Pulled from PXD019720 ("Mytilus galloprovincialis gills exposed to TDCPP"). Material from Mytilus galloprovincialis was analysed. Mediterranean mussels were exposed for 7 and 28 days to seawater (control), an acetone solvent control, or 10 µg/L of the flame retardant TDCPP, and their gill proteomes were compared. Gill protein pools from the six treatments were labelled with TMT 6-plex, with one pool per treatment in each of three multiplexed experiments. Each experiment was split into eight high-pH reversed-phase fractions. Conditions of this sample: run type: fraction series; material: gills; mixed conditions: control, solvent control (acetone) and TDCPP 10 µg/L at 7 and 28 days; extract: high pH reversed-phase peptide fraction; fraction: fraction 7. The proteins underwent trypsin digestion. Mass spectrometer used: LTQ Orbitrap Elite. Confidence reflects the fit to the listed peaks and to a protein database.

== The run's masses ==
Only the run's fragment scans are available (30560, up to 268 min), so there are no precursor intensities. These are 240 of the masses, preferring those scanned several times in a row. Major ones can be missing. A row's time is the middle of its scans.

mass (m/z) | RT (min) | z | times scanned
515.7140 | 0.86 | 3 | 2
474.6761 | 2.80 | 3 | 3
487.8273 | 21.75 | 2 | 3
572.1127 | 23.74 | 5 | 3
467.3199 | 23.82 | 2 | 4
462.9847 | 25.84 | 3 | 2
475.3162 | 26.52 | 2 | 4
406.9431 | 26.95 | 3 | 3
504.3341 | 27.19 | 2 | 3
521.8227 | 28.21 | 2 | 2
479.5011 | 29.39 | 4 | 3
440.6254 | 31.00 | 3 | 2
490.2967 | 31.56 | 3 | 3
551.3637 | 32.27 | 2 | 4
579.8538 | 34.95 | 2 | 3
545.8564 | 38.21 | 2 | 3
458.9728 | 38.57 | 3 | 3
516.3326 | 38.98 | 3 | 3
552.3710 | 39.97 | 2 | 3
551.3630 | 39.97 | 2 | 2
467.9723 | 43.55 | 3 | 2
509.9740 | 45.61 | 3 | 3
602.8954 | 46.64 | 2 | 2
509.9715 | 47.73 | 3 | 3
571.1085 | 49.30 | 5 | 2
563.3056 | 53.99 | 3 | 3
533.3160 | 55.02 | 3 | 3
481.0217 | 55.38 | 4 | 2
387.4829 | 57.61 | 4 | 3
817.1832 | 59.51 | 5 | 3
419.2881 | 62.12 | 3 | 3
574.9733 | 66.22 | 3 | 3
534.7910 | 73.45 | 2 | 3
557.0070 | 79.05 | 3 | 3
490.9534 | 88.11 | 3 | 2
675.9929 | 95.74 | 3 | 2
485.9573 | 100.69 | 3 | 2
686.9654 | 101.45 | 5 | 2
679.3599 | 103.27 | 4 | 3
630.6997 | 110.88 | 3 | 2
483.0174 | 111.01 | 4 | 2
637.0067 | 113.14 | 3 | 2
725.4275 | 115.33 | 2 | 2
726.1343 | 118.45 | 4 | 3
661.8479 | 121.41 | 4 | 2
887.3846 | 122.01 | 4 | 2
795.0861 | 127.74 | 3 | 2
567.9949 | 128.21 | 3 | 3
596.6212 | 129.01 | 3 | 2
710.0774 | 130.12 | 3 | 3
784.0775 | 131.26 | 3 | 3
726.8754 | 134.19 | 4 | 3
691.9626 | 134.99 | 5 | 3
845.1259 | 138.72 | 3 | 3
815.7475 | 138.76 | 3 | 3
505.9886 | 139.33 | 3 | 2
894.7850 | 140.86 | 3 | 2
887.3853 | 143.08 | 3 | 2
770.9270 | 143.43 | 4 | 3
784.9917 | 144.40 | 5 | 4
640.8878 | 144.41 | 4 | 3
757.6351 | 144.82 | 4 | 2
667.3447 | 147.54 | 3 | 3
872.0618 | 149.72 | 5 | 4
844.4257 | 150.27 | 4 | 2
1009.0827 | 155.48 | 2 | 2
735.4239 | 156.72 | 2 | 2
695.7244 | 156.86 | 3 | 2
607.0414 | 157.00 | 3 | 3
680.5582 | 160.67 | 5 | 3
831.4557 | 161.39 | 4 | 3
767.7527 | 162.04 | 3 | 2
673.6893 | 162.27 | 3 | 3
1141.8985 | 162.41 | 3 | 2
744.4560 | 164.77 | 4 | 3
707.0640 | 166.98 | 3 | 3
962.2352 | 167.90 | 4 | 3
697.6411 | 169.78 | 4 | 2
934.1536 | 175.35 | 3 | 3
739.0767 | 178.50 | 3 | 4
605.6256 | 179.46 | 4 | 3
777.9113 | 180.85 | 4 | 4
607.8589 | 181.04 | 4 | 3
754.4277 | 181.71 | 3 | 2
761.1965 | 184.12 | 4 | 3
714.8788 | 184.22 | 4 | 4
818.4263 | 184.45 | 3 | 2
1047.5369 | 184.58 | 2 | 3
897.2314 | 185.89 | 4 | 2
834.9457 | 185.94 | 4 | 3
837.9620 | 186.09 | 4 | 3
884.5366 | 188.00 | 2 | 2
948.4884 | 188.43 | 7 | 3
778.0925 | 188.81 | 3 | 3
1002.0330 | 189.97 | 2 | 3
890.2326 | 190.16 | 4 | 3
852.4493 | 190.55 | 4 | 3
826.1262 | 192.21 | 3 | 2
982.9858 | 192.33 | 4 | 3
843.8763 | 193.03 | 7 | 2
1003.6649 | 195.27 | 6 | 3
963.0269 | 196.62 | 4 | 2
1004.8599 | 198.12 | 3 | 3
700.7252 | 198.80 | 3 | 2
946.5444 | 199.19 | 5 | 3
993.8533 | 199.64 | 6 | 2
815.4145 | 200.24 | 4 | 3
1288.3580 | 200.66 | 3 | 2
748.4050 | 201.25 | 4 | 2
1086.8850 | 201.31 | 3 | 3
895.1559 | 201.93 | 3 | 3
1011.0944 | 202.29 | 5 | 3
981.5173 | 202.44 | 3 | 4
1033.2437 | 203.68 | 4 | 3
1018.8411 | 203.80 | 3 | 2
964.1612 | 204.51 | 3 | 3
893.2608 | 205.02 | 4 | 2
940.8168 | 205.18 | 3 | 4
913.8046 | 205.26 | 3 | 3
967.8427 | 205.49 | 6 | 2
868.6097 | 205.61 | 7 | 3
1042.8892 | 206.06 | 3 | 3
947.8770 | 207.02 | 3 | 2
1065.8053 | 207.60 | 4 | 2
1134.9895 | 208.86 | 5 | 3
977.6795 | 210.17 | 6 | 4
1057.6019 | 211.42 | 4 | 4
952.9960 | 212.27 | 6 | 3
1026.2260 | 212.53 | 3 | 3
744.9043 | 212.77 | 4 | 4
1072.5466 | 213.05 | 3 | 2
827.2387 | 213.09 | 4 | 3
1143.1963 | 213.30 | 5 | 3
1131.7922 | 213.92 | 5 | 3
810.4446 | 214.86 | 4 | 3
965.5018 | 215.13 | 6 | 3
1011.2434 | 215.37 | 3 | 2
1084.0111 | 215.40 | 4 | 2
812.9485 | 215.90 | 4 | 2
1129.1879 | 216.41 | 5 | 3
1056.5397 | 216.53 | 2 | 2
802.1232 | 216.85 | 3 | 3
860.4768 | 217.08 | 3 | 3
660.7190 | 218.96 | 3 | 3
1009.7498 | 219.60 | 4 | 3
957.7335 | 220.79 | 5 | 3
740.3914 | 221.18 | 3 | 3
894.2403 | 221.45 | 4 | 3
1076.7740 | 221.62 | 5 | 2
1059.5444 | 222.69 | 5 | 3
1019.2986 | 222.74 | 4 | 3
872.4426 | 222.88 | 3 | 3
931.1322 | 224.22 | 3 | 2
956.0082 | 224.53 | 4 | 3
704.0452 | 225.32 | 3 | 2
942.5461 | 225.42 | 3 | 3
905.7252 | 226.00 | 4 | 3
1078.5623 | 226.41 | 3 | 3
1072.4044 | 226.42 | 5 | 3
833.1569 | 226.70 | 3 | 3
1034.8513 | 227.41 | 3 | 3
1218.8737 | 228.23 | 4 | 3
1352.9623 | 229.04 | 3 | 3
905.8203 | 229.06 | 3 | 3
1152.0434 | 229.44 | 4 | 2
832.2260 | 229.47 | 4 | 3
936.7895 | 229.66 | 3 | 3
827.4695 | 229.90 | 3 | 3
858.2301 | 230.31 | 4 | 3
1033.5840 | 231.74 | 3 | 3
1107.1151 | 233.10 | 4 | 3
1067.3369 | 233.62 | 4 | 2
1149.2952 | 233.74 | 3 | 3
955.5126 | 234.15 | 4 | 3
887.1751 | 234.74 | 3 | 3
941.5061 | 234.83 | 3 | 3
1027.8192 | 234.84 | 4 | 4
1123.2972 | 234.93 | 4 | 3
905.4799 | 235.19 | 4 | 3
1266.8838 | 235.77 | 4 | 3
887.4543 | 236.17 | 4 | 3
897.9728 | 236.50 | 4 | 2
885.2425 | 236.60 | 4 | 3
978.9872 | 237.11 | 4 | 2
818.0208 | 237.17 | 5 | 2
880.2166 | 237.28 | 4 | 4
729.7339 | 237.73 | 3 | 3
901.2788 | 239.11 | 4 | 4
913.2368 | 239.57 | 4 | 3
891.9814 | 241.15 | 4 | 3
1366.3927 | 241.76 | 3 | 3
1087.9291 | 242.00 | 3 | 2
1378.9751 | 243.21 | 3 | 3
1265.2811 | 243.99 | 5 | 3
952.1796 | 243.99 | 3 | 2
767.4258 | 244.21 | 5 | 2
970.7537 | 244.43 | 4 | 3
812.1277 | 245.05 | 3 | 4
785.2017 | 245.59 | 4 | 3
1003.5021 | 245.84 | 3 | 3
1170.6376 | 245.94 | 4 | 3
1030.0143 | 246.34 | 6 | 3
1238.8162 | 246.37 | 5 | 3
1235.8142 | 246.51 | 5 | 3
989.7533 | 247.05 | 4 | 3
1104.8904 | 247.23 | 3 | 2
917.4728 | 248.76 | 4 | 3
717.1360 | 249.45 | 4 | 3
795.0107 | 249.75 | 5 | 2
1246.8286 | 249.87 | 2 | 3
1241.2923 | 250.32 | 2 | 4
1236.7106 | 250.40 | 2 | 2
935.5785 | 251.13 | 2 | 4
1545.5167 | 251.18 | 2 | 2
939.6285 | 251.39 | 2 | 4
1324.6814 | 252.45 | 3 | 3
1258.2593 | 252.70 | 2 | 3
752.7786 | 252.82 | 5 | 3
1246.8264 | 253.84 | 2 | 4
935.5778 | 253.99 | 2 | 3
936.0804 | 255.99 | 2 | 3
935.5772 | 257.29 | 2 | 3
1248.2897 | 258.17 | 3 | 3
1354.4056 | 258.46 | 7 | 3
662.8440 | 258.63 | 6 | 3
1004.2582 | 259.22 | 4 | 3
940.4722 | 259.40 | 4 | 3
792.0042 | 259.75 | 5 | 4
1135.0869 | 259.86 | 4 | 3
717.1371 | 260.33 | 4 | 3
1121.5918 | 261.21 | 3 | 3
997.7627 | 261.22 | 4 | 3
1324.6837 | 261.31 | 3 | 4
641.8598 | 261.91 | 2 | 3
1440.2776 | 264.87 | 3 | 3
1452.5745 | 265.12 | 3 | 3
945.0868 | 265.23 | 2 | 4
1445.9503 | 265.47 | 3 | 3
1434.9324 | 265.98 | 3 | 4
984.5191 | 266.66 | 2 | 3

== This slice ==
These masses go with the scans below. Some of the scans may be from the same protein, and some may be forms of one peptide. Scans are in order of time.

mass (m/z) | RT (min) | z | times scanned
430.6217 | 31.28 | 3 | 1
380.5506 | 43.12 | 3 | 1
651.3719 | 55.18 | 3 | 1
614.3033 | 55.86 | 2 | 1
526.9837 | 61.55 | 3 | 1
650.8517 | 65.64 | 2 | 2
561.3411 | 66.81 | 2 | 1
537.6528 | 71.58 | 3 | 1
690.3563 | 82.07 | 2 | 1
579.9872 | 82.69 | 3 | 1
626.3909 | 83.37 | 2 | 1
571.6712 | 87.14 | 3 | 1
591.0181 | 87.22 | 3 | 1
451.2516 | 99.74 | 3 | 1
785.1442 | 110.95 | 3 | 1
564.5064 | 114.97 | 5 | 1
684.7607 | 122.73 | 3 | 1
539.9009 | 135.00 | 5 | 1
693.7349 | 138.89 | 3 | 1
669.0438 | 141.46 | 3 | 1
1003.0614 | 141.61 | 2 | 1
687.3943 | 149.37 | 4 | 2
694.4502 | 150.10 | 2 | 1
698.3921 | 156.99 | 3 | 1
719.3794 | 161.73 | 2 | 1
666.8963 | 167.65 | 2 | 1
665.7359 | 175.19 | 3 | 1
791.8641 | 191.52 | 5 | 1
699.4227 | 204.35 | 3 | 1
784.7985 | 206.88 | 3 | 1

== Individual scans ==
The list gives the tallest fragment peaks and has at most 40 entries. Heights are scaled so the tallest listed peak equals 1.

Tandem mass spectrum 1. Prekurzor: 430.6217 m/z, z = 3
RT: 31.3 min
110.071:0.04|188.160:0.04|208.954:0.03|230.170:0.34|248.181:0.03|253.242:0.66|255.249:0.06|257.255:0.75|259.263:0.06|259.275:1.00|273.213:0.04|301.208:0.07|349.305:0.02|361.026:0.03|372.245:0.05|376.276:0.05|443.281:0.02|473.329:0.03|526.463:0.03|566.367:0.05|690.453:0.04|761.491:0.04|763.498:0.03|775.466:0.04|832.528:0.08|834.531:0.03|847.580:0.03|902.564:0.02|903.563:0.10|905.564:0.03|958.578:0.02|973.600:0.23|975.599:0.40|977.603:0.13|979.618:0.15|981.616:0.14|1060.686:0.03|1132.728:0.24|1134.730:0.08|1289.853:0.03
Assignments: 376.276 y1 +K(tmt) | 847.580 y4 +GGK(tmt) | 301.208 b1 +(tmt)-A | 372.245 b2 +A | 443.281 b3 +A | 273.213 a1 | 1289.853 precursor | 230.170 intact tag
Possible peptides: {"(tmt)-AAAGGK(tmt)K(tmt)": 0.90}
Protein: Poly [ADP-ribose] polymerase (MGAL_10B072802, A0A8B6CNC1)

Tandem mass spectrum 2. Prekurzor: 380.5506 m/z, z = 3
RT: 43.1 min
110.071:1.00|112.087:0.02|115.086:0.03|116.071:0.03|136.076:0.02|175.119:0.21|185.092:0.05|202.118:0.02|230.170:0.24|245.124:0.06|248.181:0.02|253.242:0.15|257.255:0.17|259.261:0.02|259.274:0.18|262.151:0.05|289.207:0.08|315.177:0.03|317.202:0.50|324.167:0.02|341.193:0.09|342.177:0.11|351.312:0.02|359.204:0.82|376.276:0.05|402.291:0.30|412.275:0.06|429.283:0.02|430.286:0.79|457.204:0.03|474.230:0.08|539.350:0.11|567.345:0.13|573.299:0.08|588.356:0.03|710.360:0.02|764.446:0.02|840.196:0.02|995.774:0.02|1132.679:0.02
Assignments: 175.119 y1 +R | 262.151 y2 +S | 359.204 y3 +P | 474.230 y4 +D | 573.299 y5 +V | 710.360 y6 +H | 317.202 b1 +(tmt)-S | 430.286 b2 +L | 567.345 b3 +H | 245.124 y2-NH3 | 341.193 y3-H2O | 342.177 y3-NH3 | 457.204 y4-NH3 | 412.275 b2-H2O | 289.207 a1 | 402.291 a2 | 539.350 a3 | 185.092 internal-PS | 110.071 immonium H | 112.087 immonium R-NH3 | 230.170 intact tag
Possible peptides: {"(tmt)-SLHVDPSR": 0.99}
Protein: Neutral cholesterol ester hydrolase 1 (MGAL_10B029108, A0A8B6DVU5)

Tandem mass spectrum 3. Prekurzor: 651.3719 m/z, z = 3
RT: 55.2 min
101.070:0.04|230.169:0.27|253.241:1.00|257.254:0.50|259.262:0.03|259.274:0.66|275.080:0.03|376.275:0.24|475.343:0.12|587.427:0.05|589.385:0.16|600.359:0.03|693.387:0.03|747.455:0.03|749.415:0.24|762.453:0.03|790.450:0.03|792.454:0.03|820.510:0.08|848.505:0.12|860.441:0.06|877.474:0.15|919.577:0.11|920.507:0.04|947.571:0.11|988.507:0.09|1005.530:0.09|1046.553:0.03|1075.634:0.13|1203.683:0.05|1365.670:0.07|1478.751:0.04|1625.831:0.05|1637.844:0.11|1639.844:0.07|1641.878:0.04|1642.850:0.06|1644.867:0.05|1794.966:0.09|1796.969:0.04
Assignments: 376.275 y1 +K(tmt) | 475.343 y2 +V | 589.385 y3 +N | 749.415 y4 +C(cam) | 877.474 y5 +Q | 1005.530 y6 +Q | 1365.670 y9 +C(cam)TV | 587.427 b1 +(tmt)-K(tmt) | 747.455 b2 +C(cam) | 848.505 b3 +T | 947.571 b4 +V | 1075.634 b5 +Q | 1203.683 b6 +Q | 860.441 y5-NH3 | 988.507 y6-NH3 | 820.510 a3 | 919.577 a4 | 101.070 immonium Q | 230.169 intact tag
Possible peptides: {"(tmt)-K(tmt)C(cam)TVQQC(cam)NVK(tmt)": 0.99}
Protein: Uncharacterized protein (MGAL_10B061575, A0A8B6EA84)

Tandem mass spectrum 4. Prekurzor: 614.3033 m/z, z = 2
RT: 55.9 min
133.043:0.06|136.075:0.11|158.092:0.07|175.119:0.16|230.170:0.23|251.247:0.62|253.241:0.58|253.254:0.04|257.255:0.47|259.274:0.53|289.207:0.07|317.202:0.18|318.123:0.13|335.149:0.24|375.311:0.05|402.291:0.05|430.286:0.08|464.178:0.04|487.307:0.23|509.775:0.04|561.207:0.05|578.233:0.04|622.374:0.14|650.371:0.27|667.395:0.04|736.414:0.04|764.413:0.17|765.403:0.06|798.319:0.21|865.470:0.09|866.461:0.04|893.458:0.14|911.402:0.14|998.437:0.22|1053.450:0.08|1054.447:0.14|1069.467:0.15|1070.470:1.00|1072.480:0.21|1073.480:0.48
Assignments: 175.119 y1 +R | 335.149 y2 +C(cam) | 578.233 y4 +NE | 798.319 y6 +GY | 911.402 y7 +I | 317.202 b1 +(tmt)-S | 430.286 b2 +I | 487.307 b3 +G | 650.371 b4 +Y | 764.413 b5 +N | 893.458 b6 +E | 158.092 y1-NH3 | 318.123 y2-NH3 | 561.207 y4-NH3 | 289.207 a1 | 402.291 a2 | 622.374 a4 | 736.414 a5 | 464.178 internal-GYNE | 133.043 immonium C(cam) | 136.075 immonium Y | 230.170 intact tag
Possible peptides: {"(tmt)-SIGYNEC(cam)R": 0.99}
Protein: Uncharacterized protein (MGAL_10B061575, A0A8B6EA84)

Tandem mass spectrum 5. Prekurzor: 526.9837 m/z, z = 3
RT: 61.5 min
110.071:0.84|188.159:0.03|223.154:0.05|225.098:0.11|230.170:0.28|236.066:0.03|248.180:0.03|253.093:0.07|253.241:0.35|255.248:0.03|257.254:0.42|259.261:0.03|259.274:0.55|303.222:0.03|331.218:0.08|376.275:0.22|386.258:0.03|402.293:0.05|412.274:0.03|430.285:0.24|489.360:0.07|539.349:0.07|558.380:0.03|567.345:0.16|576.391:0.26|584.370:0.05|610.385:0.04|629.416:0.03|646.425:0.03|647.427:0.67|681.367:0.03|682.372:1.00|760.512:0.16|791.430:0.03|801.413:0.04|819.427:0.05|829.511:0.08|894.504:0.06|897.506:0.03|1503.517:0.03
Assignments: 376.275 y1 +K(tmt) | 489.360 y2 +L | 576.391 y3 +S | 647.427 y4 +A | 760.512 y5 +I | 331.218 b1 +(tmt)-T | 430.285 b2 +V | 567.345 b3 +H | 682.372 b4 +D | 819.427 b5 +H | 558.380 y3-H2O | 629.416 y4-H2O | 412.274 b2-H2O | 801.413 b5-H2O | 303.222 a1 | 402.293 a2 | 539.349 a3 | 791.430 a5 | 225.098 internal-HD-CO | 253.093 internal-HD | 110.071 immonium H | 230.170 intact tag
Possible peptides: {"(tmt)-TVHDHIASLK(tmt)": 0.99}
Protein: Poly [ADP-ribose] polymerase (MGAL_10B072802, A0A8B6CNC1)

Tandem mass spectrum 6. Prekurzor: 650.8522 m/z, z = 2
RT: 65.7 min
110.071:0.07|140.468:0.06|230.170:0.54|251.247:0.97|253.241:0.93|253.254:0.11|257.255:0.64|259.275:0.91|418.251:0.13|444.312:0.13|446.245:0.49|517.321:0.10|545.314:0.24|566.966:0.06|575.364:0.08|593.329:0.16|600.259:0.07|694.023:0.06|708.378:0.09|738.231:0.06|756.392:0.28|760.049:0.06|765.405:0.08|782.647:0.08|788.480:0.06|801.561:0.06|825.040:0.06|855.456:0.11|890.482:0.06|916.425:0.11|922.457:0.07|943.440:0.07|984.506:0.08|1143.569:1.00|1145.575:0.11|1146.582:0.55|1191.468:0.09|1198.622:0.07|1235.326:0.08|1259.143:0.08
Assignments: 593.329 y3 +GC(cam)K(tmt) | 756.392 y4 +Y | 855.456 y5 +V | 984.506 y6 +E | 446.245 b2 +(tmt)-SE | 545.314 b3 +V | 708.378 b4 +Y | 765.405 b5 +G | 418.251 a2 | 517.321 a3 | 230.170 intact tag
Possible peptides: {"(tmt)-SEVYGC(cam)K(tmt)": 0.99}
Protein: Uncharacterized protein (MGAL_10B061575, A0A8B6EA84)

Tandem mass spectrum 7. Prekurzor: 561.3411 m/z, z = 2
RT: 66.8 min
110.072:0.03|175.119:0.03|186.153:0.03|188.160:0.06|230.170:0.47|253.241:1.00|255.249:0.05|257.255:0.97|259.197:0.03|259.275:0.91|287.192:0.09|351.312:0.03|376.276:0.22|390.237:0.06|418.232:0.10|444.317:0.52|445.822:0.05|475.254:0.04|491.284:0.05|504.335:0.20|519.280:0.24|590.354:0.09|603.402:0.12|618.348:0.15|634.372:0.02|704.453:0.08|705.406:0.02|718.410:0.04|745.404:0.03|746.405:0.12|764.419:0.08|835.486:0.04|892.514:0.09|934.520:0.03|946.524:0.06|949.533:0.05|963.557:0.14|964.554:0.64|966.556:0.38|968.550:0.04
Assignments: no assignments
Possible peptides: no reliable match

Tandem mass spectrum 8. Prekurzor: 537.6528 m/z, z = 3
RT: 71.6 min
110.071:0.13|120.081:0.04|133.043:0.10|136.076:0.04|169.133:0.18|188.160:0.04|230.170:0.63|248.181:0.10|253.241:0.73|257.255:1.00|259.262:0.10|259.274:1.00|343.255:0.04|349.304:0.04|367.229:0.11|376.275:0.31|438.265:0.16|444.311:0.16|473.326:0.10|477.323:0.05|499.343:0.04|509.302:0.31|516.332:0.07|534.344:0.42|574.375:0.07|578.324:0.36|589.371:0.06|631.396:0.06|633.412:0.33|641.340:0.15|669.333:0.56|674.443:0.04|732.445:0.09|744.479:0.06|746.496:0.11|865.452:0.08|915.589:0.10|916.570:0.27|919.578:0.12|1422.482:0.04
Assignments: 376.275 y1 +K(tmt) | 477.323 y2 +T | 534.344 y3 +G | 633.412 y4 +V | 746.496 y5 +L | 367.229 b1 +(tmt)-H | 438.265 b2 +A | 509.302 b3 +A | 669.333 b4 +C(cam) | 865.452 b6 +PV | 516.332 y3-H2O | 641.340 a4 | 110.071 immonium H | 133.043 immonium C(cam) | 230.170 intact tag
Possible peptides: {"(tmt)-HAAC(cam)PVLVGTK(tmt)": 0.99}
Protein: procollagen-proline 4-dioxygenase (MGAL_10B086104, A0A8B6H0E6)

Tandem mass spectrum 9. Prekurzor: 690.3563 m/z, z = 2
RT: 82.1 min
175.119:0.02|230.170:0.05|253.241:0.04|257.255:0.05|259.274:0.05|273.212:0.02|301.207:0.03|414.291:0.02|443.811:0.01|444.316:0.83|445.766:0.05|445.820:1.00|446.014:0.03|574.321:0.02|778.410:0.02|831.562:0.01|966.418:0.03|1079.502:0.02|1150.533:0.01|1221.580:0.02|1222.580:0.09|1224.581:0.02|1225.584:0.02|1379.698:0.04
Assignments: 175.119 y1 +R | 966.418 y9 | 1079.502 y10 +I | 301.207 b1 +(tmt)-A | 414.291 b2 +I | 574.321 b3 +C(cam) | 778.410 b5 +FG | 273.212 a1 | 1379.698 precursor | 230.170 intact tag
Possible peptides: {"(tmt)-AIC(cam)FGANGGQR": 0.90}
Protein: Receptor-interacting serine/threonine-protein kinase 5 (MGAL_10B022199, A0A8B6D3Z5)

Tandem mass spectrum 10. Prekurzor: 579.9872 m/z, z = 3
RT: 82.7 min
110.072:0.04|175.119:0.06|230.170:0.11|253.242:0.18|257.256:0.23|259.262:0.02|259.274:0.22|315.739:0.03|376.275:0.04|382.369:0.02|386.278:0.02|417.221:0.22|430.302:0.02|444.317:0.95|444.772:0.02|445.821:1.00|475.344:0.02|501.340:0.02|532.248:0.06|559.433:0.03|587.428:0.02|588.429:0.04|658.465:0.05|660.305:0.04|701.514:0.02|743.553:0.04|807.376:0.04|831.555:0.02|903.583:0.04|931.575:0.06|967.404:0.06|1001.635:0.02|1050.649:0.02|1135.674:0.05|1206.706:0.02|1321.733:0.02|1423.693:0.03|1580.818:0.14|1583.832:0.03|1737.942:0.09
Assignments: 175.119 y1 +R | 417.221 y4 +GGQ | 532.248 y5 +N(deam) | 660.305 y7 +GA | 807.376 y8 +F | 967.404 y9 +C(cam) | 587.428 b1 +(tmt)-K(tmt) | 658.465 b2 +A | 386.278 b3²⁺ +I | 931.575 b4 +C(cam) | 1135.674 b6 +FG | 1206.706 b7 +A | 1321.733 b8 +N(deam) | 559.433 a1 | 743.553 a3 | 903.583 a4 | 1737.942 precursor | 230.170 intact tag
Possible peptides: {"(tmt)-K(tmt)AIC(cam)FGAN(deam)GGQR": 0.99}
Protein: Receptor-interacting serine/threonine-protein kinase 5 (MGAL_10B022199, A0A8B6D3Z5)

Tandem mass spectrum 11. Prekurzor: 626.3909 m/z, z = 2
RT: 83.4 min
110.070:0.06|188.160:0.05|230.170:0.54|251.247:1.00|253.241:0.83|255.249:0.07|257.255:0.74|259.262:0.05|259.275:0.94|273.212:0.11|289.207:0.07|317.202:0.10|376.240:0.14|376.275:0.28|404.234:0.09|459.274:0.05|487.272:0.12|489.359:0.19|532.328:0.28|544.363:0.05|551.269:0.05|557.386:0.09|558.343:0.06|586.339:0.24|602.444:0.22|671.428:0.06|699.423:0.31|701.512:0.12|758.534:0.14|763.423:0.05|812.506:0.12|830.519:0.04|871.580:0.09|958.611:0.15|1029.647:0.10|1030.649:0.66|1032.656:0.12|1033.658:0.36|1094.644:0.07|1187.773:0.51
Assignments: 376.275 y1 +K(tmt) | 489.359 y2 +I | 602.444 y3 +I | 701.512 y4 +V | 317.202 b1 +(tmt)-S | 404.234 b2 +S | 551.269 b3 +M(ox) | 763.423 b5 +VI | 871.580 y6-CH4SO | 487.272 b3-CH4SO | 586.339 b4-CH4SO | 699.423 b5-CH4SO | 812.506 b6-CH4SO | 289.207 a1 | 376.240 a2 | 230.170 intact tag
Possible peptides: {"(tmt)-SSM(ox)VIIK(tmt)": 0.90}
Protein: Uncharacterized protein (MGAL_10B061575, A0A8B6EA84)

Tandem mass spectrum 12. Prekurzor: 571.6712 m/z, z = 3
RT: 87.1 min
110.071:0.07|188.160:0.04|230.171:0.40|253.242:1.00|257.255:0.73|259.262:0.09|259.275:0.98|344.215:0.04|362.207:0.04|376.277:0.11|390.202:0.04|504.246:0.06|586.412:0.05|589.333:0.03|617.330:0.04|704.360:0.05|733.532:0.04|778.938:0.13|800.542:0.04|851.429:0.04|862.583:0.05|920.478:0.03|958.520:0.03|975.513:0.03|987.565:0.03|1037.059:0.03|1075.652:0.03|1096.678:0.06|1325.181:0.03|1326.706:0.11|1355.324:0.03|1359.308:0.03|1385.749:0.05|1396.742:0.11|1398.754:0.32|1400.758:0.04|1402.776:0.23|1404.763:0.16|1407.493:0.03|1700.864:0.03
Assignments: 376.277 y1 +K(tmt) | 733.532 y2 +K(tmt) | 862.583 y3 +E | 1096.678 y5 +SF | 390.202 b1 +(tmt)-C(cam) | 504.246 b2 +N | 617.330 b3 +I | 704.360 b4 +S | 851.429 b5 +F | 362.207 a1 | 589.333 a3 | 230.171 intact tag
Possible peptides: {"(tmt)-C(cam)NISFEK(tmt)K(tmt)": 0.90}
Protein: Uncharacterized protein (MGAL_10B061575, A0A8B6EA84)

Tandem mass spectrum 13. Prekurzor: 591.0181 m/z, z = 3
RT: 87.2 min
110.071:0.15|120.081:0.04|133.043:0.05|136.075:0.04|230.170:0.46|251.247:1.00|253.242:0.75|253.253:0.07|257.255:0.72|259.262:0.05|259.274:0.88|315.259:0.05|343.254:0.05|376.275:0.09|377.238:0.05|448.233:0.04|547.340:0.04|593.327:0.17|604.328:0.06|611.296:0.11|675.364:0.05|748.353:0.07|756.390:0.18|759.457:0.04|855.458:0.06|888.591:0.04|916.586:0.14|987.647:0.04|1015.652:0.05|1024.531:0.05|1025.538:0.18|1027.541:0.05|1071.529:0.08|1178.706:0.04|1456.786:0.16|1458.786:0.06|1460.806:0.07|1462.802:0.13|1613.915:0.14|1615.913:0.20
Compared with scan 6, this peptide measures about 470.34 Da heavier. The peaks in common include that scan's y3, y4 and y5. Shifted by that mass: scan 6's b2 to 916.586 (b4 here), b3 to 1015.652 (b5 here), b4 to 1178.706 (b6 here).
Assignments: 376.275 y1 +K(tmt) | 593.327 y3 +GC(cam) | 756.390 y4 +Y | 855.458 y5 +V | 1071.529 y7 +SE | 343.254 b1 +(tmt)-L | 916.586 b4 +K(tmt)SE | 1015.652 b5 +V | 1178.706 b6 +Y | 315.259 a1 | 888.591 a4 | 133.043 immonium C(cam) | 136.075 immonium Y | 230.170 intact tag
Possible peptides: {"(tmt)-LK(tmt)SEVYGC(cam)K(tmt)": 0.90}
Protein: Uncharacterized protein (MGAL_10B061575, A0A8B6EA84)

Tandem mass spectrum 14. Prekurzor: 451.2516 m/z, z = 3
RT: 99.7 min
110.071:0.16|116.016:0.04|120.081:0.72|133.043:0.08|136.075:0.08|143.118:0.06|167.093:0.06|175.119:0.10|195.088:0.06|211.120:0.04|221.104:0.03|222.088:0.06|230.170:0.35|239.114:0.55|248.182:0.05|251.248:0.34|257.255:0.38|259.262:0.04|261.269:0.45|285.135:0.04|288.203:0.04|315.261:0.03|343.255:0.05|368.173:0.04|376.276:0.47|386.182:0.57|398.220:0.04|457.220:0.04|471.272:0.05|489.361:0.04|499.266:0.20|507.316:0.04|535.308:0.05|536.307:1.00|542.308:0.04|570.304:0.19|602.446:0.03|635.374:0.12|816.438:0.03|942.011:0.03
Assignments: 376.276 y1 +K(tmt) | 536.307 y2 +C(cam) | 635.374 y3 +V | 239.114 b2 +TH | 386.182 b3 +F | 499.266 b4 +I | 570.304 b5 +A | 816.438 b7 +FV | 221.104 b2-H2O | 368.173 b3-H2O | 211.120 a2 | 471.272 a4 | 542.308 a5 | 285.135 internal-HF | 398.220 internal-HFI | 110.071 immonium H | 120.081 immonium F | 133.043 immonium C(cam) | 230.170 intact tag
Possible peptides: {"THFIAFVC(cam)K(tmt)": 0.99}
Protein: ubiquitinyl hydrolase 1 (MGAL_10B076172, A0A8B6BPP0)

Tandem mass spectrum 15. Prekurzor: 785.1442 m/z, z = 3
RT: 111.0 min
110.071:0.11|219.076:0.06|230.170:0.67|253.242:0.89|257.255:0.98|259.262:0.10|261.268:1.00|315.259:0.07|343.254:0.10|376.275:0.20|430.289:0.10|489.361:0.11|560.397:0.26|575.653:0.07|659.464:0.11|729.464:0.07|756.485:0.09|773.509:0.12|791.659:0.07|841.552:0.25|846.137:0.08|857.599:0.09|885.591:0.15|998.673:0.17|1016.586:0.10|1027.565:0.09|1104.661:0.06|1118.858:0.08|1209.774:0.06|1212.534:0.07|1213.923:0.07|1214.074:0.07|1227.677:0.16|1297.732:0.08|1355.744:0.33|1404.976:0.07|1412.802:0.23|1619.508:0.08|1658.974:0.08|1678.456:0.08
Assignments: 376.275 y1 +K(tmt) | 489.361 y2 +L | 560.397 y3 +A | 659.464 y4 +V | 773.509 y5 +N | 1016.586 y7 +NE | 1355.744 y10 +PNQ | 885.591 b4 | 998.673 b5 +L | 1209.774 b7 +PN | 756.485 y5-NH3 | 857.599 a4 | 230.170 intact tag
Possible peptides: {"(tmt)-GQLK(tmt)LPNQNENVALK(tmt)": 0.99}
Protein: Receptor-interacting serine/threonine-protein kinase 5 (MGAL_10B022199, A0A8B6D3Z5)

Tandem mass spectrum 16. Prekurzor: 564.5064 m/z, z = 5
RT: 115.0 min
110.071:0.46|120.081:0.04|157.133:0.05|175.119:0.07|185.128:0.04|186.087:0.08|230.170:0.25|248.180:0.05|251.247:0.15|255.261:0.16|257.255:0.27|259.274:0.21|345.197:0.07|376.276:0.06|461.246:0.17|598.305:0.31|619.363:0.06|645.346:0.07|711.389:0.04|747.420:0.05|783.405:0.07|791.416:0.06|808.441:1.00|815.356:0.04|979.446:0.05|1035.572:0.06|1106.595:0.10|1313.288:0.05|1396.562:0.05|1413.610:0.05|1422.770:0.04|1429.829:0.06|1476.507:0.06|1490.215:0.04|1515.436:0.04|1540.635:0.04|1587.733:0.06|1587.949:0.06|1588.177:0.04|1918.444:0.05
Assignments: 175.119 y1 +R | 461.246 y4 +QSA | 598.305 y5 +H | 711.389 y6 +I | 808.441 y7 +P | 1035.572 y9 +NI | 1106.595 y10 +A | 345.197 b1 +(tmt)-D | 815.356 b5 | 791.416 y7-NH3 | 157.133 internal-AL-CO | 185.128 internal-AL | 186.087 internal-AN | 110.071 immonium H | 230.170 intact tag
Possible peptides: {"(tmt)-DMSHDK(tmt)NLEALANIPIHQSAR": 0.90}
Protein: Ion transport domain-containing protein (MGAL_10B009015, A0A8B6GIP7)

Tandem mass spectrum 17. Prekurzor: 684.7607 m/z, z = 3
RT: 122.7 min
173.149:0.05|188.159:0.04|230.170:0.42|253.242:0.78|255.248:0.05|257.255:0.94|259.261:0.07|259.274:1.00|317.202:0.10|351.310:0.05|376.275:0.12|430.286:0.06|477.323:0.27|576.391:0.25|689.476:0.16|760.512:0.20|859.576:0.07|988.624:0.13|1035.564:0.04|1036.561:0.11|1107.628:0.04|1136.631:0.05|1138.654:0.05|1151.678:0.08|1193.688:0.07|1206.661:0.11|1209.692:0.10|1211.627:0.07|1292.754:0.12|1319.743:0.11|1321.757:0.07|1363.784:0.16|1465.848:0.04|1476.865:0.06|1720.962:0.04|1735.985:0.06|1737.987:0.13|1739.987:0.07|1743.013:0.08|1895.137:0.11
Assignments: 376.275 y1 +K(tmt) | 477.323 y2 +T | 576.391 y3 +V | 689.476 y4 +I | 760.512 y5 +A | 859.576 y6 +V | 988.624 y7 +E | 1151.678 y8 +Y | 317.202 b1 +(tmt)-S | 430.286 b2 +I | 1193.688 b6 | 1292.754 b7 +V | 1363.784 b8 +A | 1476.865 b9 +I | 230.170 intact tag
Possible peptides: {"(tmt)-SINK(tmt)YEVAIVTK(tmt)": 0.99}
Protein: Proteasome subunit beta (MGAL_10B037470, A0A8B6BMX1)

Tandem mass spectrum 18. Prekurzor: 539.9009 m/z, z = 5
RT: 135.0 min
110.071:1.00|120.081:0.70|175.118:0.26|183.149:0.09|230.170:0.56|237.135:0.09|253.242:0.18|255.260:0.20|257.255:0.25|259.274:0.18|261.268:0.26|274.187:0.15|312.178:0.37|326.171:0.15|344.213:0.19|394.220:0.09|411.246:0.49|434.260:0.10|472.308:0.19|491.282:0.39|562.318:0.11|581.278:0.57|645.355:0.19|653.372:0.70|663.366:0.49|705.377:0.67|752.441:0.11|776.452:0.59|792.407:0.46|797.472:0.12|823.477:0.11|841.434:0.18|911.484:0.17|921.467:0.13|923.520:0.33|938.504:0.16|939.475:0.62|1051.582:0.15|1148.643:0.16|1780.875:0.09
Assignments: 175.118 y1 +R | 274.187 y2 +V | 411.246 y3 +H | 653.372 y5 +IE | 752.441 y6 +V | 823.477 y7 +A | 938.504 y8 +D | 1051.582 y9 +I | 1148.643 y10 +P | 344.213 b1 +(tmt)-N | 491.282 b2 +F | 705.377 b4 +VD | 792.407 b5 +S | 939.475 b6 +F | 394.220 y3-NH3 | 921.467 b6-H2O | 911.484 a6 | 237.135 internal-HV | 326.171 internal-PID | 472.308 internal-NK(tmt) | 110.071 immonium H | 120.081 immonium F | 230.170 intact tag
Possible peptides: {"(tmt)-NFVDSFHNK(tmt)PIDAVIEHVR": 0.99}
Protein: Staphylococcal nuclease domain-containing protein 1 (MGAL_10B092222A, A0A8B6CGD1)

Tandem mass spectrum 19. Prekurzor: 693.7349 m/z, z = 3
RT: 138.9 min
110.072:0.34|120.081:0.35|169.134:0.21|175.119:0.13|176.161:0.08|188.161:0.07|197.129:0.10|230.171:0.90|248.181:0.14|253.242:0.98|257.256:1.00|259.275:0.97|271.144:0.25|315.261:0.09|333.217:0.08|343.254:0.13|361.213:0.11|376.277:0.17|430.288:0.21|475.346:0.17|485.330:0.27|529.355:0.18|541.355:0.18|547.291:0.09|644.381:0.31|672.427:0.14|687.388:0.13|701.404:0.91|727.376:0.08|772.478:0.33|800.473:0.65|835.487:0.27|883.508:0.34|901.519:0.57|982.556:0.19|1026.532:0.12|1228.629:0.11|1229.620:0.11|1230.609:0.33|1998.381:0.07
Assignments: 376.277 y1 +K(tmt) | 475.346 y2 +V | 982.556 y6 | 343.254 b1 +(tmt)-I | 430.288 b2 +S | 529.355 b3 +V | 644.381 b4 +D | 701.404 b5 +G | 800.473 b6 +V | 901.519 b7 +T | 315.261 a1 | 772.478 a6 | 230.171 intact tag
Possible peptides: {"(tmt)-ISVDGVTPVVYNMVK(tmt)": 0.75, "other": 0.25}

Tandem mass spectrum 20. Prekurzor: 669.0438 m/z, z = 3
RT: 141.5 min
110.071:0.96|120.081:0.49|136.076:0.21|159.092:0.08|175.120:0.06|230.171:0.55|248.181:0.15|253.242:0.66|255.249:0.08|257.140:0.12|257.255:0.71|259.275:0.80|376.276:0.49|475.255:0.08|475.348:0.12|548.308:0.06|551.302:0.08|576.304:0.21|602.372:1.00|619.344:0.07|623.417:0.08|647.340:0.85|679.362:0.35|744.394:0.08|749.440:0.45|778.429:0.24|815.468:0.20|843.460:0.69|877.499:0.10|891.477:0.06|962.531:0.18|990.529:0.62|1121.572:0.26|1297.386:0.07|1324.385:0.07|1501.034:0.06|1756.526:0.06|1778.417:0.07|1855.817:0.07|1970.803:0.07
Assignments: 376.276 y1 +K(tmt) | 475.348 y2 +V | 551.302 b3 +(tmt)-YGT | 679.362 b4 +Q | 778.429 b5 +V | 877.499 b6 +V | 120.081 immonium F | 136.076 immonium Y | 230.171 intact tag
Possible peptides: {"(tmt)-YGTQVVAGTNYFVK(tmt)": 0.90}
Protein: Cystatin-A/B (MGAL_10B028728, A0A8B6BWY3)

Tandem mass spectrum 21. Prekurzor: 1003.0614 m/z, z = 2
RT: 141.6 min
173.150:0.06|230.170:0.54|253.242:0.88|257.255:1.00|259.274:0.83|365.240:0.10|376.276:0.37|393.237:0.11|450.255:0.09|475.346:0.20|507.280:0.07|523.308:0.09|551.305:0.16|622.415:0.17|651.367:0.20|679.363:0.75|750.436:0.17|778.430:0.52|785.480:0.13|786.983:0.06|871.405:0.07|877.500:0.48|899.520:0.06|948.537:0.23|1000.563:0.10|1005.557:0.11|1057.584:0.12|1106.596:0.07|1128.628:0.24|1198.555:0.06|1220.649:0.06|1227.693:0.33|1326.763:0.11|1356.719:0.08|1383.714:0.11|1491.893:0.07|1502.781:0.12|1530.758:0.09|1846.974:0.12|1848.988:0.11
Same neutral mass as scan 20, in a different charge state and at about the same time. Recurring here: scan 20's b3, b4, b5, b6, y1 and y2.
Assignments: 376.276 y1 +K(tmt) | 475.346 y2 +V | 622.415 y3 +F | 785.480 y4 +Y | 899.520 y5 +N | 1000.563 y6 +T | 1057.584 y7 +G | 1128.628 y8 +A | 1227.693 y9 +V | 1326.763 y10 +V | 393.237 b1 +(tmt)-Y | 450.255 b2 +G | 551.305 b3 +T | 679.363 b4 +Q | 778.430 b5 +V | 877.500 b6 +V | 948.537 b7 +A | 1005.557 b8 +G | 1106.596 b9 +T | 1220.649 b10 +N | 1383.714 b11 +Y | 365.240 a1 | 523.308 a3 | 651.367 a4 | 750.436 a5 | 230.170 intact tag
Possible peptides: {"(tmt)-YGTQVVAGTNYFVK(tmt)": 0.99}
Protein: Cystatin-A/B (MGAL_10B028728, A0A8B6BWY3)

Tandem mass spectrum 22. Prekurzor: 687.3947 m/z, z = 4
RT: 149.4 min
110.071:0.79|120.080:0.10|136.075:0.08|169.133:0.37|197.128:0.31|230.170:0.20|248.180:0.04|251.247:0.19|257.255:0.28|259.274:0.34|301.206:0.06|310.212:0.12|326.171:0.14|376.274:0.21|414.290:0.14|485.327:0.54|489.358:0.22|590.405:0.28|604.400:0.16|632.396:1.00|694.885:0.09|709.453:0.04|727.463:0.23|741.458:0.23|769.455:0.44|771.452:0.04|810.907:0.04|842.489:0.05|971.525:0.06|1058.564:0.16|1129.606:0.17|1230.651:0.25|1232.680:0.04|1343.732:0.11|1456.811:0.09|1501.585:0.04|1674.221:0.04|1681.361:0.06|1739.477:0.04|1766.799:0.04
Assignments: 376.274 y1 +K(tmt) | 489.358 y2 +L | 590.405 y3 +T | 727.463 y4 +H | 842.489 y5 +D | 971.525 y6 +E | 1058.564 y7 +S | 1129.606 y8 +A | 1230.651 y9 +T | 1343.732 y10 +L | 1456.811 y11 +L | 301.206 b1 +(tmt)-A | 414.290 b2 +L | 485.327 b3 +A | 632.396 b4 +F | 769.455 b5 +H | 709.453 y4-H2O | 604.400 a4 | 741.458 a5 | 169.133 internal-PV-CO | 197.128 internal-PV | 310.212 internal-PVL | 326.171 internal-PVE | 110.071 immonium H | 120.080 immonium F | 230.170 intact tag
Possible peptides: {"(tmt)-ALAFHPVEPVLLTASEDHTLK(tmt)": 0.99}
Protein: Striatin 1/3/4 (MGAL_10B040147, A0A8B6GH05)

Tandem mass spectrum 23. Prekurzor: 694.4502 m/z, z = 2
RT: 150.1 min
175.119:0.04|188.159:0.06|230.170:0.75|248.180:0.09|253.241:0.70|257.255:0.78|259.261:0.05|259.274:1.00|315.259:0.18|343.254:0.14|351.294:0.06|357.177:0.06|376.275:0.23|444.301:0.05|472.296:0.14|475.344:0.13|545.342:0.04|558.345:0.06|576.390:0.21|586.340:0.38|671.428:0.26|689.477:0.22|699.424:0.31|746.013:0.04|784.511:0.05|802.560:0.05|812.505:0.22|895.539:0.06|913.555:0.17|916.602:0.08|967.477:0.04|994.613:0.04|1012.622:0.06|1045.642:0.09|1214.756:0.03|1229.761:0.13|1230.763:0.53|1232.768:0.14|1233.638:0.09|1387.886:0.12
Assignments: 376.275 y1 +K(tmt) | 475.344 y2 +V | 576.390 y3 +T | 689.477 y4 +L | 802.560 y5 +I | 916.602 y6 +N | 1045.642 y7 +E | 343.254 b1 +(tmt)-L | 472.296 b2 +E | 586.340 b3 +N | 699.424 b4 +I | 812.505 b5 +L | 913.555 b6 +T | 1012.622 b7 +V | 895.539 b6-H2O | 994.613 b7-H2O | 315.259 a1 | 444.301 a2 | 558.345 a3 | 671.428 a4 | 784.511 a5 | 1387.886 precursor | 357.177 internal-ENI | 230.170 intact tag
Possible peptides: {"(tmt)-LENILTVK(tmt)": 0.99}
Protein: Receptor-interacting serine/threonine-protein kinase 5 (MGAL_10B022199, A0A8B6D3Z5)

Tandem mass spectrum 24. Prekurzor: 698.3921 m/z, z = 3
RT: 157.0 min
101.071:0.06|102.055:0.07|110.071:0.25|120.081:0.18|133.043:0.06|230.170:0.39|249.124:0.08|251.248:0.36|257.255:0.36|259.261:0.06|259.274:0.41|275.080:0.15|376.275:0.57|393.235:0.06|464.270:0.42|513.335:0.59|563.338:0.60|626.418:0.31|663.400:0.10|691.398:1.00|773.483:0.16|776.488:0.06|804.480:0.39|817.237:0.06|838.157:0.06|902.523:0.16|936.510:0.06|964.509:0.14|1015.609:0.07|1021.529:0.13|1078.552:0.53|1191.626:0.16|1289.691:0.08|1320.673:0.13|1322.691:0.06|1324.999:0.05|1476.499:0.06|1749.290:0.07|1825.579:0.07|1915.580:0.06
Assignments: 376.275 y1 +K(tmt) | 513.335 y2 +H | 626.418 y3 +L | 773.483 y4 +F | 902.523 y5 +E | 1015.609 y6 +L | 1289.691 y9 +C(cam)GG | 393.235 b1 +(tmt)-Y | 464.270 b2 +A | 563.338 b3 +V | 691.398 b4 +Q | 804.480 b5 +I | 964.509 b6 +C(cam) | 1021.529 b7 +G | 1078.552 b8 +G | 1191.626 b9 +L | 1320.673 b10 +E | 663.400 a4 | 776.488 a5 | 936.510 a6 | 275.080 internal-C(cam)GG | 101.071 immonium Q | 102.055 immonium E | 110.071 immonium H | 120.081 immonium F | 133.043 immonium C(cam) | 230.170 intact tag
Possible peptides: {"(tmt)-YAVQIC(cam)GGLEFLHK(tmt)": 0.99}
Protein: Receptor-interacting serine/threonine-protein kinase 5 (MGAL_10B022199, A0A8B6D3Z5)

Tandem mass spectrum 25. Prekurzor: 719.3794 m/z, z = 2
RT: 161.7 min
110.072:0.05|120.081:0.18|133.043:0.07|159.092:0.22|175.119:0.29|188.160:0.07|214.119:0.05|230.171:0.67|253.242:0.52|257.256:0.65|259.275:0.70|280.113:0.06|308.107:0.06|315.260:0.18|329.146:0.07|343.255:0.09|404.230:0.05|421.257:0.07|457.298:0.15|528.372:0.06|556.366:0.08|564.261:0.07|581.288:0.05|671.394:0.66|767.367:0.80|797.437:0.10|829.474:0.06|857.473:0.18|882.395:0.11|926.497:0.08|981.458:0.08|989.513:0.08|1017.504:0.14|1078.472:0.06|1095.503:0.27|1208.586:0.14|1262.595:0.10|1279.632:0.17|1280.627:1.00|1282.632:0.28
Assignments: 175.119 y1 +R | 421.257 y3 +FV | 581.288 y4 +C(cam) | 767.367 y5 +W | 882.395 y6 +D | 981.458 y7 +V | 1095.503 y8 +N | 343.255 b1 +(tmt)-I | 457.298 b2 +N | 556.366 b3 +V | 671.394 b4 +D | 857.473 b5 +W | 1017.504 b6 +C(cam) | 404.230 y3-NH3 | 564.261 y4-NH3 | 1078.472 y8-NH3 | 315.260 a1 | 528.372 a3 | 829.474 a5 | 989.513 a6 | 214.119 internal-NV | 280.113 internal-C(cam)F-CO | 308.107 internal-C(cam)F | 329.146 internal-NVD | 120.081 immonium F | 133.043 immonium C(cam) | 159.092 immonium W | 230.171 intact tag
Possible peptides: {"(tmt)-INVDWC(cam)FVR": 0.99}
Protein: RNA-binding protein 8A (MGAL_10B084074, A0A8B6DT66)

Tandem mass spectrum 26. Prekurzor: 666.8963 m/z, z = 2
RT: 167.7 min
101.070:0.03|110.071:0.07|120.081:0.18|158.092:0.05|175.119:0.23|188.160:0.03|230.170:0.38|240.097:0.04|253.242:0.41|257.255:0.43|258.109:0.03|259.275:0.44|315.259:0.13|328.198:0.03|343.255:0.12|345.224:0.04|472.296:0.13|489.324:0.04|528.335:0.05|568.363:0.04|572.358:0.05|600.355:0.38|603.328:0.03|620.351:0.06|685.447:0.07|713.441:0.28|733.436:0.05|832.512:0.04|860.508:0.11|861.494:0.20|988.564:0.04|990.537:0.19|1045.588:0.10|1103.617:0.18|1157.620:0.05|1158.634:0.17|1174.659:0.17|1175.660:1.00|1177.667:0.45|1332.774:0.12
Assignments: 175.119 y1 +R | 345.224 y3 +GL | 620.351 y5 +FQ | 733.436 y6 +I | 861.494 y7 +Q | 990.537 y8 +E | 343.255 b1 +(tmt)-L | 472.296 b2 +E | 600.355 b3 +Q | 713.441 b4 +I | 860.508 b5 +F | 988.564 b6 +Q | 1045.588 b7 +G | 158.092 y1-NH3 | 328.198 y3-NH3 | 603.328 y5-NH3 | 315.259 a1 | 572.358 a3 | 685.447 a4 | 832.512 a5 | 101.070 immonium Q | 120.081 immonium F | 230.170 intact tag
Possible peptides: {"(tmt)-LEQIFQGLR": 0.99}
Protein: Receptor-interacting serine/threonine-protein kinase 5 (MGAL_10B022199, A0A8B6D3Z5)

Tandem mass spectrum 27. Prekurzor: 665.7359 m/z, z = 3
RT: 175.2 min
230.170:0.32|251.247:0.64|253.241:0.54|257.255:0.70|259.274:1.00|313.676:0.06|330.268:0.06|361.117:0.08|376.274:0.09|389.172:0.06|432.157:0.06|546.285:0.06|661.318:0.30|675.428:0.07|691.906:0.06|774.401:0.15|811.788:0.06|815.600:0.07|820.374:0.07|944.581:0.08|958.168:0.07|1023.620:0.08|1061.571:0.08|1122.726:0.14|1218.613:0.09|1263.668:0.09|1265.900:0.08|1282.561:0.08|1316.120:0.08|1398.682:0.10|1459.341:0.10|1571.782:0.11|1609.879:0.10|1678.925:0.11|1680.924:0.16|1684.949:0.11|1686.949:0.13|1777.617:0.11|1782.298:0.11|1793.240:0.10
Assignments: 376.274 y1 +K(tmt) | 1122.726 y5 | 546.285 b3 +(tmt)-AMN | 661.318 b4 +D | 774.401 b5 +L | 230.170 intact tag
Possible peptides: {"(tmt)-AMNDLVEFLK(tmt)K(tmt)": 0.90}
Protein: Neutral cholesterol ester hydrolase 1 (MGAL_10B029108, A0A8B6DVU5)

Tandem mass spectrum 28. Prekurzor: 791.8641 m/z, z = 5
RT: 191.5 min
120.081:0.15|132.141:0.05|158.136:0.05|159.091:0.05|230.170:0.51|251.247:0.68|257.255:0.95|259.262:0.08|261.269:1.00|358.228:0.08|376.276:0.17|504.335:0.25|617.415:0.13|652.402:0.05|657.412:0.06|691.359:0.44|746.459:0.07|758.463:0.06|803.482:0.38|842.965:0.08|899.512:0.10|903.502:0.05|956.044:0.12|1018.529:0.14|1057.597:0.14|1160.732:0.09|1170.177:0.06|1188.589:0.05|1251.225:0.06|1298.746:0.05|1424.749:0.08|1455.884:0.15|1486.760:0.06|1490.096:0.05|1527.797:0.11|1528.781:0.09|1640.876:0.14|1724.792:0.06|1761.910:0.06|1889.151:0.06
Assignments: 376.276 y1 +K(tmt) | 504.335 y2 +Q | 617.415 y3 +I | 746.459 y4 +E | 803.482 y5 +G | 1160.732 y6 +K(tmt) | 842.965 y10²⁺ | 899.512 y11²⁺ +L | 956.044 y12²⁺ +L | 358.228 b1 +(tmt)-Q | 691.359 b4 +AFD | 1251.225 b16²⁺ | 652.402 internal-FFK(tmt) | 657.412 internal-K(tmt)GEI | 120.081 immonium F | 230.170 intact tag
Possible peptides: {"(tmt)-QAFDK(tmt)K(tmt)PDLSNLLLDDFFK(tmt)GEIQK(tmt)": 0.99}
Protein: 6-phosphogluconate dehydrogenase, decarboxylating (MGAL_10B021916, A0A8B6H4C2)

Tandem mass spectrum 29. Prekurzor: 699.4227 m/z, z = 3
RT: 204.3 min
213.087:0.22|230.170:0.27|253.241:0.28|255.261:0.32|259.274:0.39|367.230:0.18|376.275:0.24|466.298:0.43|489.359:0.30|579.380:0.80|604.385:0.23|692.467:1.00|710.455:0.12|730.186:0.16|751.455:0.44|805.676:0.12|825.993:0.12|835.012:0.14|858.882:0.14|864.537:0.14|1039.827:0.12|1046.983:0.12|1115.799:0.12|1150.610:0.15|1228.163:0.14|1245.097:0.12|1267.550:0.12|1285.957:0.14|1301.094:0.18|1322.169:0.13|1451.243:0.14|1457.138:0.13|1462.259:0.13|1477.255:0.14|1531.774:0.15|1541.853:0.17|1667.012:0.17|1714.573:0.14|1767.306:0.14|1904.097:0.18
Assignments: 376.275 y1 +K(tmt) | 489.359 y2 +L | 604.385 y3 +D | 751.455 y4 +F | 864.537 y5 +L | 367.230 b1 +(tmt)-H | 466.298 b2 +V | 579.380 b3 +L | 692.467 b4 +L | 213.087 internal-PD | 230.170 intact tag
Possible peptides: {"(tmt)-HVLLPDLNTLFDLK(tmt)": 0.99}
Protein: Protein phosphatase 1E (MGAL_10B065590, A0A8B6EZA3)

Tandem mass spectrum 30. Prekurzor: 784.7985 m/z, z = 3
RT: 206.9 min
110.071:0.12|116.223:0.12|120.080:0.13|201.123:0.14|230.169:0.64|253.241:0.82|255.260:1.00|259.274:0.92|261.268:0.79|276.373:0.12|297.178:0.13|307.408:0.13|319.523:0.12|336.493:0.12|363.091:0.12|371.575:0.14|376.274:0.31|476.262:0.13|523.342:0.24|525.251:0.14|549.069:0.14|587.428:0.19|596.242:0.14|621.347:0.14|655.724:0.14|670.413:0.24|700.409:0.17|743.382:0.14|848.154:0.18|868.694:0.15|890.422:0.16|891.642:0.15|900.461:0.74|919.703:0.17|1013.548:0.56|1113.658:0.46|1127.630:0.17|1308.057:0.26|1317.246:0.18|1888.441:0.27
Assignments: 376.274 y1 +K(tmt) | 523.342 y2 +F | 670.413 y3 +F | 900.461 y5 +DD | 1013.548 y6 +L | 587.428 b1 +(tmt)-K(tmt) | 1113.658 b6 | 120.080 immonium F | 230.169 intact tag
Possible peptides: {"(tmt)-K(tmt)PDLSNLLLDDFFK(tmt)": 0.99}
Protein: 6-phosphogluconate dehydrogenase, decarboxylating (MGAL_10B021916, A0A8B6H4C2)

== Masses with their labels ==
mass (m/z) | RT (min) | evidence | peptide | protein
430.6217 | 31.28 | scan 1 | (tmt)-AAAGGK(tmt)K(tmt) | Poly [ADP-ribose] polymerase (A0A8B6CNC1)
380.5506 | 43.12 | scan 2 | (tmt)-SLHVDPSR | Neutral cholesterol ester hydrolase 1 (A0A8B6DVU5)
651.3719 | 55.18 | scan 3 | (tmt)-K(tmt)C(cam)TVQQC(cam)NVK(tmt) | Uncharacterized protein (A0A8B6EA84)
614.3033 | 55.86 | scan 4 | (tmt)-SIGYNEC(cam)R | Uncharacterized protein (A0A8B6EA84)
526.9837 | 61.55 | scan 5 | (tmt)-TVHDHIASLK(tmt) | Poly [ADP-ribose] polymerase (A0A8B6CNC1)
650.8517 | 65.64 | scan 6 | (tmt)-SEVYGC(cam)K(tmt) | Uncharacterized protein (A0A8B6EA84)
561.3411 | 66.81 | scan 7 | unlabelled | -
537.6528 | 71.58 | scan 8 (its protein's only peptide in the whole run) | (tmt)-HAAC(cam)PVLVGTK(tmt) | procollagen-proline 4-dioxygenase (A0A8B6H0E6) (rests on one peptide)
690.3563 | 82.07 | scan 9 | (tmt)-AIC(cam)FGANGGQR | Receptor-interacting serine/threonine-protein kinase 5 (A0A8B6D3Z5)
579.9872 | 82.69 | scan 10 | (tmt)-K(tmt)AIC(cam)FGAN(deam)GGQR | Receptor-interacting serine/threonine-protein kinase 5 (A0A8B6D3Z5)
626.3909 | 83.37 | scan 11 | (tmt)-SSM(ox)VIIK(tmt) | Uncharacterized protein (A0A8B6EA84)
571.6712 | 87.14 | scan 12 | (tmt)-C(cam)NISFEK(tmt)K(tmt) | Uncharacterized protein (A0A8B6EA84)
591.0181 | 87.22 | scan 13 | (tmt)-LK(tmt)SEVYGC(cam)K(tmt) | Uncharacterized protein (A0A8B6EA84)
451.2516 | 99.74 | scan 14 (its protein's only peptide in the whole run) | THFIAFVC(cam)K(tmt) | ubiquitinyl hydrolase 1 (A0A8B6BPP0) (rests on one peptide)
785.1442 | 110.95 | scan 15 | (tmt)-GQLK(tmt)LPNQNENVALK(tmt) | Receptor-interacting serine/threonine-protein kinase 5 (A0A8B6D3Z5)
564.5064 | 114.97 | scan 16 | (tmt)-DMSHDK(tmt)NLEALANIPIHQSAR | Ion transport domain-containing protein (A0A8B6GIP7)
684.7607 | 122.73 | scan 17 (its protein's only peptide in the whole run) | (tmt)-SINK(tmt)YEVAIVTK(tmt) | Proteasome subunit beta (A0A8B6BMX1) (rests on one peptide)
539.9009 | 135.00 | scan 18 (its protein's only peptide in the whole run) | (tmt)-NFVDSFHNK(tmt)PIDAVIEHVR | Staphylococcal nuclease domain-containing protein 1 (A0A8B6CGD1) (rests on one peptide)
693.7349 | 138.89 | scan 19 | (tmt)-ISVDGVTPVVYNMVK(tmt) (uncertain) | -
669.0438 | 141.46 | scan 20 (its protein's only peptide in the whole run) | (tmt)-YGTQVVAGTNYFVK(tmt) | Cystatin-A/B (A0A8B6BWY3) (rests on one peptide)
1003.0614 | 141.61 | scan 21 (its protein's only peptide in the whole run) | (tmt)-YGTQVVAGTNYFVK(tmt) | Cystatin-A/B (A0A8B6BWY3) (rests on one peptide)
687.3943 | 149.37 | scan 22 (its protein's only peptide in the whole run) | (tmt)-ALAFHPVEPVLLTASEDHTLK(tmt) | Striatin 1/3/4 (A0A8B6GH05) (rests on one peptide)
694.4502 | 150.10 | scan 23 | (tmt)-LENILTVK(tmt) | Receptor-interacting serine/threonine-protein kinase 5 (A0A8B6D3Z5)
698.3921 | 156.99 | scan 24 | (tmt)-YAVQIC(cam)GGLEFLHK(tmt) | Receptor-interacting serine/threonine-protein kinase 5 (A0A8B6D3Z5)
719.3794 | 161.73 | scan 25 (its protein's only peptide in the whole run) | (tmt)-INVDWC(cam)FVR | RNA-binding protein 8A (A0A8B6DT66) (rests on one peptide)
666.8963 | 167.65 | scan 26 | (tmt)-LEQIFQGLR | Receptor-interacting serine/threonine-protein kinase 5 (A0A8B6D3Z5)
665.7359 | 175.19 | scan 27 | (tmt)-AMNDLVEFLK(tmt)K(tmt) | Neutral cholesterol ester hydrolase 1 (A0A8B6DVU5)
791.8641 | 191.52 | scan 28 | (tmt)-QAFDK(tmt)K(tmt)PDLSNLLLDDFFK(tmt)GEIQK(tmt) | 6-phosphogluconate dehydrogenase, decarboxylating (A0A8B6H4C2)
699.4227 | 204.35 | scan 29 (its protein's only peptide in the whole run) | (tmt)-HVLLPDLNTLFDLK(tmt) | Protein phosphatase 1E (A0A8B6EZA3) (rests on one peptide)
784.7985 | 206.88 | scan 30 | (tmt)-K(tmt)PDLSNLLLDDFFK(tmt) | 6-phosphogluconate dehydrogenase, decarboxylating (A0A8B6H4C2)

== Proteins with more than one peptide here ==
- Scans 1 and 5: 2 peptides of Poly [ADP-ribose] polymerase (MGAL_10B072802, A0A8B6CNC1). These scans cover residues 11-17 and 29-38 of its 528 residues.
- Scans 2 and 27: 2 peptides of Neutral cholesterol ester hydrolase 1 (MGAL_10B029108, A0A8B6DVU5). These scans cover residues 216-223 and 434-444 of its 446 residues.
- Scans 3, 4, 6, 11, 12 and 13: 6 peptides of Uncharacterized protein (MGAL_10B061575, A0A8B6EA84). These scans cover residues 108-114, 217-225, 242-251 and 296-311 of its 314 residues.
- Scans 9, 10, 15, 23, 24 and 26: 6 peptides of Receptor-interacting serine/threonine-protein kinase 5 (MGAL_10B022199, A0A8B6D3Z5). These scans cover residues 174-185, 320-328, 699-713, 804-817 and 827-834 of its 965 residues.
- Scans 28 and 30: 2 peptides of 6-phosphogluconate dehydrogenase, decarboxylating (MGAL_10B021916, A0A8B6H4C2). These scans cover residues 424-447 of its 529 residues.